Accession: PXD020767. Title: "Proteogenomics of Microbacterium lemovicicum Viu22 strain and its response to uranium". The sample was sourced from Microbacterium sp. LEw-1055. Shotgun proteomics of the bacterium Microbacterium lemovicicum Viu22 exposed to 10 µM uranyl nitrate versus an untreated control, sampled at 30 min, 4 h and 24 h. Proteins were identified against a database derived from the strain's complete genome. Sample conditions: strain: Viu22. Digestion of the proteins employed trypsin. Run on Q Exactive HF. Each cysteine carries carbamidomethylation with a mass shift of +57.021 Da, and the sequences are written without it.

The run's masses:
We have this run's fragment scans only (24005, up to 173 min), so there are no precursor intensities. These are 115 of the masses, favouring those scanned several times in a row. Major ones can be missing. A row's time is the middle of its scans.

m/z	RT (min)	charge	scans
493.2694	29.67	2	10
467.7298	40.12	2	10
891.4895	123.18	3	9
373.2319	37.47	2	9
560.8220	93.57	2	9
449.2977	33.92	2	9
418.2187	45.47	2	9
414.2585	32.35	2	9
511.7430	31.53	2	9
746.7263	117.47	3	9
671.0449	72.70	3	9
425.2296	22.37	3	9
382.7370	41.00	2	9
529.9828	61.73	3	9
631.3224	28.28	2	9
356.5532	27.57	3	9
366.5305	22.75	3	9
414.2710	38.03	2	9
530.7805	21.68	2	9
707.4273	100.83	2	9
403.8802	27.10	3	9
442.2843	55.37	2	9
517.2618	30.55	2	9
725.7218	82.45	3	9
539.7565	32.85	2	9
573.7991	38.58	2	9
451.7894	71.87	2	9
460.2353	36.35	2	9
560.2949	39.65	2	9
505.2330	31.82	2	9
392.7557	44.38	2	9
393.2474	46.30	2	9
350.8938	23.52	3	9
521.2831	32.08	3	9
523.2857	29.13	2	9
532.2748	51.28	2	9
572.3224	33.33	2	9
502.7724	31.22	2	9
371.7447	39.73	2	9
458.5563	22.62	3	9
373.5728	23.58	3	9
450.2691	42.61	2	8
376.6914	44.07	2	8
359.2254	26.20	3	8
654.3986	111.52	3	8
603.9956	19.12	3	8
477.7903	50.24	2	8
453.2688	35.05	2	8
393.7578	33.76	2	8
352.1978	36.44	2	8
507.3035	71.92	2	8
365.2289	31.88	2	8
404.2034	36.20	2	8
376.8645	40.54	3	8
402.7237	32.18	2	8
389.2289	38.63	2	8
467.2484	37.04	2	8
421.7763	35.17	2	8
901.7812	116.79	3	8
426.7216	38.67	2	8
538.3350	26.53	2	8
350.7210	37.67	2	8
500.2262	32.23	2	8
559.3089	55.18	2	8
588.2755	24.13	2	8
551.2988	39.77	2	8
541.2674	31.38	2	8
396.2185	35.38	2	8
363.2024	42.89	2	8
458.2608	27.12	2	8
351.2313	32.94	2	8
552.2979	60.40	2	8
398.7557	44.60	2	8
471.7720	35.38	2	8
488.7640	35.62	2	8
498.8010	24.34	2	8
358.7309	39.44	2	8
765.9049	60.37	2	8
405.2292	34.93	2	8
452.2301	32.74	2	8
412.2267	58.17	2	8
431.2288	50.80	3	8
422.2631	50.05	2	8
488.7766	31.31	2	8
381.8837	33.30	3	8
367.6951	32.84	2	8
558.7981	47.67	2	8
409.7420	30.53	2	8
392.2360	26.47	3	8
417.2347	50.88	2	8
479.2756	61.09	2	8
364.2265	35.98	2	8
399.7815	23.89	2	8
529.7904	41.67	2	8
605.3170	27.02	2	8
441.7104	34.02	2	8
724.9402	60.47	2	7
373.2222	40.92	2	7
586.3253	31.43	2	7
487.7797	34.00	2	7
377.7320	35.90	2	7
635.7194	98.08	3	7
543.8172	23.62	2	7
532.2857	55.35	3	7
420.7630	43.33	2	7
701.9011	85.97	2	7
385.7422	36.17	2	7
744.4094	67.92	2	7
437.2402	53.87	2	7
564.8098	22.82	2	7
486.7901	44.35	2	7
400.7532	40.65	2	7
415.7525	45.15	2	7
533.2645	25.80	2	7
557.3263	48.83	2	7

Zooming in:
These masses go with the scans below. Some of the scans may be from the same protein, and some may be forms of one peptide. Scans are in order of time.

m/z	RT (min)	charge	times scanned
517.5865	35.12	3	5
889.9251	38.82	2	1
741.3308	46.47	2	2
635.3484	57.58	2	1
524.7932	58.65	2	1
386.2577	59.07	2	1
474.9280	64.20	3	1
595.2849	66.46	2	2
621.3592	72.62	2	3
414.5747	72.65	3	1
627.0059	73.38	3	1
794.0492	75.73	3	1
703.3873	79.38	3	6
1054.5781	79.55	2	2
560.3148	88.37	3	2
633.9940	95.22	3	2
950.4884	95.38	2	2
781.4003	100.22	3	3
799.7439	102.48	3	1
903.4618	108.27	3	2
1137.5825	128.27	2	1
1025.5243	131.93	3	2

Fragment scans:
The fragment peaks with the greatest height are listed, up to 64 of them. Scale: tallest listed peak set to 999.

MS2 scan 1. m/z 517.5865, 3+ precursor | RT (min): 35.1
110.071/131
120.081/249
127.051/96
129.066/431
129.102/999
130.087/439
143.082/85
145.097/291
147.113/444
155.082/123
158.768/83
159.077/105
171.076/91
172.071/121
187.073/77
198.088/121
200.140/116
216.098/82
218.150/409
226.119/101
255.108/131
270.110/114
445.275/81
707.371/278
Peaks accounted for:
y1	147.113
y2	218.150
y4	445.275
y6	707.371
b2	129.066
y1-H2O	129.102
y1-NH3	130.087
y2-H2O	200.140
internal AD-CO	159.077
internal GN	172.071
internal AD	187.073
internal NT-H2O	198.088
internal NT	216.098
imm F	120.081
Match: AGNTADADKFDNLAK
Confidence: 90%

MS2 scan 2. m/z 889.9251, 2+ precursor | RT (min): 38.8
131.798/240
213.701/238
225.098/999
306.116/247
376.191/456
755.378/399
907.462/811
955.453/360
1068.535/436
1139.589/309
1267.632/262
Peaks accounted for:
y4	376.191
y7	755.378
y9	955.453
y10	1068.535
y11	1139.589
y12	1267.632
b2	225.098
Match: HSESAQAIAEHLEGSGR
Confidence: 90%

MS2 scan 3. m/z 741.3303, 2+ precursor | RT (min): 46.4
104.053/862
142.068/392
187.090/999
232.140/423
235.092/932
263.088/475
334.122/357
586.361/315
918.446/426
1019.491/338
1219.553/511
Peaks accounted for:
y2	232.140
y6	586.361
y9	918.446
y10	1019.491
y12	1219.553
b2	263.088
b3	334.122
a2	235.092
imm M	104.053
Match: MMAETGCDGVVVGR
Confidence: 90%

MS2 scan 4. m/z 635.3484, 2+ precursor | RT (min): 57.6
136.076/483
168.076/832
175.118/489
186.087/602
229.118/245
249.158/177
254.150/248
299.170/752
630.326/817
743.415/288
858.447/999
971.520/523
Peaks accounted for:
y1	175.118
y6	630.326
y7	743.415
y8	858.447
y9	971.520
b2	186.087
b3	299.170
b2-H2O	168.076
internal ID	229.118
Match: QGIIDIAQQGAR
Confidence: 99%

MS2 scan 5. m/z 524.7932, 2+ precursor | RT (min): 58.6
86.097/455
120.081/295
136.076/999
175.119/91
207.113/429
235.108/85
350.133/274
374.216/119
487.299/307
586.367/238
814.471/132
Peaks accounted for:
y1	175.119
y4	374.216
y5	487.299
y6	586.367
y8	814.471
b2	235.108
b3	350.133
a2	207.113
imm L/I	86.097
imm Y	136.076
Match: YADLVLAAGR
Confidence: 99%

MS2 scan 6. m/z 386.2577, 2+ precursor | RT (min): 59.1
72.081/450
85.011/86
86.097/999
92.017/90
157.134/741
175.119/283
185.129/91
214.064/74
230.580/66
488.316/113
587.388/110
Peaks accounted for:
y1	175.119
y4	488.316
y5	587.388
b2	185.129
a2	157.134
imm V	72.081
imm L/I	86.097
Match: AIVSLLR
Confidence: 35%
Competing matches: ALVSILR (35%)
Leucine and isoleucine cannot be told apart here.

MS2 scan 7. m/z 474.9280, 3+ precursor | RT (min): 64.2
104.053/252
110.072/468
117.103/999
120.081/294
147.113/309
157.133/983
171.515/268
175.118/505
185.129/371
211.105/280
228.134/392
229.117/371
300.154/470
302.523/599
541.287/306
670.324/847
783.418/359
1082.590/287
Peaks accounted for:
y1	175.118
y5	541.287
y6	670.324
y7	783.418
b2	228.134
b2-NH3	211.105
internal LDA	300.154
imm H	110.072
Match: VQLDALLEHTGAR
Confidence: 90%

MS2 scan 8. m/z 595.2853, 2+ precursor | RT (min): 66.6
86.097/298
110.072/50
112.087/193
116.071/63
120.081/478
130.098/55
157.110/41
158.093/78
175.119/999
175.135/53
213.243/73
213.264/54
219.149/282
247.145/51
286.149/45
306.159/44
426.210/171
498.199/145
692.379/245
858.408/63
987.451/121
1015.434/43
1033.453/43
Peaks accounted for:
y1	175.119
y9	1033.453
b2	286.149
b9	1015.434
y1-H2O	157.110
y1-NH3	158.093
a9	987.451
imm R-NH3	112.087
Match: REPSMEDVAR
Confidence: 90%

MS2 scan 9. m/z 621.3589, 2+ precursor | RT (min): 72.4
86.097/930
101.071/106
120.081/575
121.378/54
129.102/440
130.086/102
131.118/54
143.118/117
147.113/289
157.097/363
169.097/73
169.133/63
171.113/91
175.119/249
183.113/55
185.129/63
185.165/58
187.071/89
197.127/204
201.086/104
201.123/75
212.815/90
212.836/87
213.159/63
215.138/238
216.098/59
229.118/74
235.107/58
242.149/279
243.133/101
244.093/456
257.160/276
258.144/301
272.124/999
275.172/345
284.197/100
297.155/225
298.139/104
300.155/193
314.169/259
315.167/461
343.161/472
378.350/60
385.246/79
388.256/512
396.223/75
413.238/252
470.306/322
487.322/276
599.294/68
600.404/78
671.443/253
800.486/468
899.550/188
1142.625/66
Peaks accounted for:
y1	147.113
y2	275.172
y3	388.256
y4	487.322
y5	600.404
y6	671.443
y7	800.486
y8	899.550
y11	1142.625
b2	157.097
b3	272.124
b4	343.161
y1-NH3	130.086
y2-H2O	257.160
y2-NH3	258.144
a2	129.102
a4	315.167
internal AV-CO	143.118
internal AV	171.113
internal AL	185.129
internal LV-CO	185.165
internal DA	187.071
internal EA	201.086
internal VE-CO	201.123
internal LV	213.159
internal VE	229.118
internal LQ	242.149
internal GDA	244.093
internal ALV	284.197
internal AVE	300.155
internal EAL	314.169
internal VEAL	413.238
imm L/I	86.097
imm Q	101.071
Match: VGDAVEALVLQK
Confidence: 99%

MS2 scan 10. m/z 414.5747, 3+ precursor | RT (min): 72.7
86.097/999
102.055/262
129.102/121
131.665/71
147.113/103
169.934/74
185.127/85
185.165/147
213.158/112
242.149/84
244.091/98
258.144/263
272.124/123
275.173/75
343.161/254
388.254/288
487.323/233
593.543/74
Same neutral mass as scan 9, in a different charge state and at about the same time. Shared peaks include scan 9's b3, b4, y1, y2, y3 and y4.
Peaks accounted for:
y1	147.113
y2	275.173
y3	388.254
y4	487.323
b3	272.124
b4	343.161
y2-NH3	258.144
a2	129.102
internal AL	185.127
internal LV-CO	185.165
internal LV	213.158
internal LQ	242.149
internal GDA	244.091
imm L/I	86.097
imm E	102.055
Match: VGDAVEALVLQK
Confidence: 99%

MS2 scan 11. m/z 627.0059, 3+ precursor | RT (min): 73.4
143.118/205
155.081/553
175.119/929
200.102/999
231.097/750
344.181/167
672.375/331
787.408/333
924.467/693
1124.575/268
Peaks accounted for:
y1	175.119
y6	672.375
y7	787.408
y8	924.467
y10	1124.575
b3	200.102
internal TE	231.097
internal TEL	344.181
Match: AGAVTELLSLHDGQIQAR
Confidence: 90%

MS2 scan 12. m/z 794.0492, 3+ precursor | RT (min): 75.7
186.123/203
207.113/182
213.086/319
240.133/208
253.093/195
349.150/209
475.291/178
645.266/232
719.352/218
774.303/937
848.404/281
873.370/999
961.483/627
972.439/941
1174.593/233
Peaks accounted for:
y4	475.291
y6	719.352
y7	848.404
y8	961.483
y10	1174.593
b2	253.093
b6	645.266
b7	774.303
b8	873.370
b9	972.439
internal YAN	349.150
Match: HDGTSFEVVYANVLEEDEKAK
Confidence: 99%

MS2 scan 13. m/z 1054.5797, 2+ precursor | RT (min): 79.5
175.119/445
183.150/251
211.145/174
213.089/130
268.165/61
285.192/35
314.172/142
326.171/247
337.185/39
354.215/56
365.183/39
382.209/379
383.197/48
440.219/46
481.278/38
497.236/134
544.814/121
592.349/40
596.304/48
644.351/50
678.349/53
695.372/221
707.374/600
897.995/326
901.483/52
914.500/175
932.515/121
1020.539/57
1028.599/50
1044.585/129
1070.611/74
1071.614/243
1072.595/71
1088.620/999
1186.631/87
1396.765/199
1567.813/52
Peaks accounted for:
y1	175.119
y11	1088.620
y11++	544.814
y18++	897.995
b3	314.172
b7	695.372
b10	1020.539
y6-NH3	644.351
y9-NH3	901.483
y11-H2O	1070.611
y12-NH3	1186.631
y14-NH3	1396.765
y16-NH3	1567.813
b7-NH3	678.349
internal PL-CO	183.150
internal PL	211.145
internal DP	213.089
internal PLG	268.165
internal DPL	326.171
internal PLGN	382.209
internal DPLG	383.197
internal PLGNPI	592.349
Match: VVDPLGNPIDGLGTVATTGRR
Confidence: 60%

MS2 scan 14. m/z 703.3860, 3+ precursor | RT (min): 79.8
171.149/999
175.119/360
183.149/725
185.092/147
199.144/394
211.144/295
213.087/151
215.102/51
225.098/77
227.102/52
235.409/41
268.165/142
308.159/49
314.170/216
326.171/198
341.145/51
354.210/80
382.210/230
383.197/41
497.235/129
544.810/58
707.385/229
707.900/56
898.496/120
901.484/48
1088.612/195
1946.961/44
Peaks accounted for:
y1	175.119
y11	1088.612
y11++	544.810
y14++	707.385
b2	199.144
b3	314.170
y9-NH3	901.484
a2	171.149
internal PL-CO	183.149
internal DP-CO	185.092
internal PL	211.144
internal DP	213.087
internal VD	215.102
internal PLG	268.165
internal DPL	326.171
internal PLGN	382.210
Match: VVDPLGNPIDGLGTVATTGRR
Confidence: 90%

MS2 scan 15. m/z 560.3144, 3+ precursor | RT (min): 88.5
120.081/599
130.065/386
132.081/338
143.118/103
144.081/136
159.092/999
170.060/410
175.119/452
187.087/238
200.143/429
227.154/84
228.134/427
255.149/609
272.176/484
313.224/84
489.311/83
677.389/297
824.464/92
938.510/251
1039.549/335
Peaks accounted for:
y1	175.119
y4	489.311
y6	677.389
y7	824.464
y8	938.510
y9	1039.549
a2	272.176
internal LGG	228.134
imm F	120.081
imm W	159.092
Match: WLGGLLTNFSTVSKR
Confidence: 90%

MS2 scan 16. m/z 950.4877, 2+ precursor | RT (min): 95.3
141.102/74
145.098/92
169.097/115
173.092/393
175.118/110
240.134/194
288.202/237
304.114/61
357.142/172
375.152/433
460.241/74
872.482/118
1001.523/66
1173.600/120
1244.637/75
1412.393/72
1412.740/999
Peaks accounted for:
y1	175.118
y2	288.202
y8	872.482
y9	1001.523
y11	1173.600
y12	1244.637
y14	1412.740
b2	173.092
b4	375.152
b4-H2O	357.142
a2	145.098
internal PA-CO	141.102
internal PA	169.097
internal PAA	240.134
internal TSD	304.114
Match: ATSDIPAAATEAEALAELR
Confidence: 99%

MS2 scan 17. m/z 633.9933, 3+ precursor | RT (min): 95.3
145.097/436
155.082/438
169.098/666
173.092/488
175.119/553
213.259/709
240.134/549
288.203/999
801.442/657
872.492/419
Same neutral mass as scan 16, at another charge and at about the same time. The peaks in common include that scan's b2, y1 and y2.
Peaks accounted for:
y1	175.119
y2	288.203
y7	801.442
b2	173.092
b2-H2O	155.082
a2	145.097
internal PA	169.098
internal PAA	240.134
Match: ATSDIPAAATEAEALAELR
Confidence: 90%

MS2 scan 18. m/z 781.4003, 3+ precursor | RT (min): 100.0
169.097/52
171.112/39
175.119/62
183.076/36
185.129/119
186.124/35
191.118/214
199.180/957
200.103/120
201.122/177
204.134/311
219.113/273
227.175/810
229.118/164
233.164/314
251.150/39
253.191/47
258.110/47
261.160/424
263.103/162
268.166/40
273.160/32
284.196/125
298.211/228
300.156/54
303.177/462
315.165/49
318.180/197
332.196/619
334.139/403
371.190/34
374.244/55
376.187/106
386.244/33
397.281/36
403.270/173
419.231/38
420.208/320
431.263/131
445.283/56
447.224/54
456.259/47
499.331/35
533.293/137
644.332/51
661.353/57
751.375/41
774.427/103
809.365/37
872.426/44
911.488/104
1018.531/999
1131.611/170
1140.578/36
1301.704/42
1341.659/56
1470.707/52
Peaks accounted for:
y2	204.134
y4	420.208
y5	533.293
y6	661.353
y7	774.427
y8	911.488
y8++	456.259
y12	1341.659
y13	1470.707
b2	227.175
b3	298.211
b4	445.283
y2-H2O	186.124
y3-H2O	315.165
y6-NH3	644.332
a2	199.180
internal DLA	300.156
internal LAF	332.196
internal AFD	334.139
internal FDL	376.187
internal LAFD	447.224
Match: LLAFDLAQESDDLHLQISEGK
Confidence: 99%

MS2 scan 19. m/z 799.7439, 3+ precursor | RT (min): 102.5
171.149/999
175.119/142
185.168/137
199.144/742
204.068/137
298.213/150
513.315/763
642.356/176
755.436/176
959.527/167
Peaks accounted for:
y1	175.119
y4	513.315
y5	642.356
y6	755.436
y8	959.527
b2	199.144
b3	298.213
a2	171.149
Match: VVVIDEADHMSELGFLEPLQR
Confidence: 90%

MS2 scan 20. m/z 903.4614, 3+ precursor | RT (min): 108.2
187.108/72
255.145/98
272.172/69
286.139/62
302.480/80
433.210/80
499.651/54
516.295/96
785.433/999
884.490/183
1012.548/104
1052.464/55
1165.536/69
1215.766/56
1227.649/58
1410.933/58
Peaks accounted for:
y2	272.172
y4	516.295
y7	785.433
y8	884.490
y9	1012.548
b9	1052.464
b10	1165.536
y2-NH3	255.145
internal GLD	286.139
internal FGLD	433.210
Match: DKHGDEIQELFGLDVQVPATPFPR
Confidence: 90%

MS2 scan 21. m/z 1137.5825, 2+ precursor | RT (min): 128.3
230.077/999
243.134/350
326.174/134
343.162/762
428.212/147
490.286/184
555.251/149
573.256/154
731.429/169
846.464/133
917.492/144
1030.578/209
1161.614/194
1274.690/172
Peaks accounted for:
y4	490.286
y6	731.429
y7	846.464
y8	917.492
y9	1030.578
y10	1161.614
y11	1274.690
b2	230.077
b3	343.162
b5	573.256
internal LE	243.134
internal INAE	428.212
Match: NDLETINAELMLADLQTLEK
Confidence: 99%

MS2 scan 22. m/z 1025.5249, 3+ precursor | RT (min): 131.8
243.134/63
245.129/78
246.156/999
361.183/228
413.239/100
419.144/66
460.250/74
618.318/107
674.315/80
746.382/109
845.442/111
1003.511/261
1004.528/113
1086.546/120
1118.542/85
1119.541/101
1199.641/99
Peaks accounted for:
y2	246.156
y3	361.183
y4	460.250
y6	618.318
y7	746.382
y8	845.442
y10	1003.511
y11	1118.542
b4	413.239
b11	1086.546
b12	1199.641
internal LE	243.134
internal PF	245.129
y11 M+1	1119.541
Match: VALELGGSDPFILLSTDDLDGTVQSAVDAR
Confidence: 90%

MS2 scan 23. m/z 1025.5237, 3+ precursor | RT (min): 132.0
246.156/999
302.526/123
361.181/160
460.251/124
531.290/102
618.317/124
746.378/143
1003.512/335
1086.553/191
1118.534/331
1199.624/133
Same precursor as scan 22 and at about the same time. Shared peaks include that scan's b12, y2, y3, y4, y6, y7, y10 and y11.
Peaks accounted for:
y2	246.156
y3	361.181
y4	460.251
y5	531.290
y6	618.317
y7	746.378
y10	1003.512
y11	1118.534
b11	1086.553
b12	1199.624
Match: VALELGGSDPFILLSTDDLDGTVQSAVDAR
Confidence: 90%

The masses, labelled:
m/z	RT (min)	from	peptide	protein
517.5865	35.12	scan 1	AGNTADADKFDNLAK	-
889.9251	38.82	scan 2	HSESAQAIAEHLEGSGR	-
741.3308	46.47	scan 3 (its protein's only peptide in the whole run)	MMAETGCDGVVVGR	tRNA-dihydrouridine synthase (A0A147FBU2) (rests on one peptide)
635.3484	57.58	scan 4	QGIIDIAQQGAR	-
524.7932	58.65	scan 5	YADLVLAAGR	-
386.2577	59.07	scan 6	AIVSLLR (only a guess)	-
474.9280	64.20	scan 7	VQLDALLEHTGAR	-
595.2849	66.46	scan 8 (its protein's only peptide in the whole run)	REPSMEDVAR	LacI family transcriptional regulator (A0A4Y4BC61) (rests on one peptide)
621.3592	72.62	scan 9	VGDAVEALVLQK	-
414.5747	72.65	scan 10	VGDAVEALVLQK	-
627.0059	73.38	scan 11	AGAVTELLSLHDGQIQAR	-
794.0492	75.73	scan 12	HDGTSFEVVYANVLEEDEKAK	-
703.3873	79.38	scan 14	VVDPLGNPIDGLGTVATTGRR	-
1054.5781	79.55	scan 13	VVDPLGNPIDGLGTVATTGRR (uncertain)	-
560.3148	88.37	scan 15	WLGGLLTNFSTVSKR	-
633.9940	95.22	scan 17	ATSDIPAAATEAEALAELR	-
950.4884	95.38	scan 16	ATSDIPAAATEAEALAELR	-
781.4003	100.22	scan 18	LLAFDLAQESDDLHLQISEGK	-
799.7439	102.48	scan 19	VVVIDEADHMSELGFLEPLQR	-
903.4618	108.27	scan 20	DKHGDEIQELFGLDVQVPATPFPR	-
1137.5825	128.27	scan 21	NDLETINAELMLADLQTLEK	-
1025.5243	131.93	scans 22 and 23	VALELGGSDPFILLSTDDLDGTVQSAVDAR	-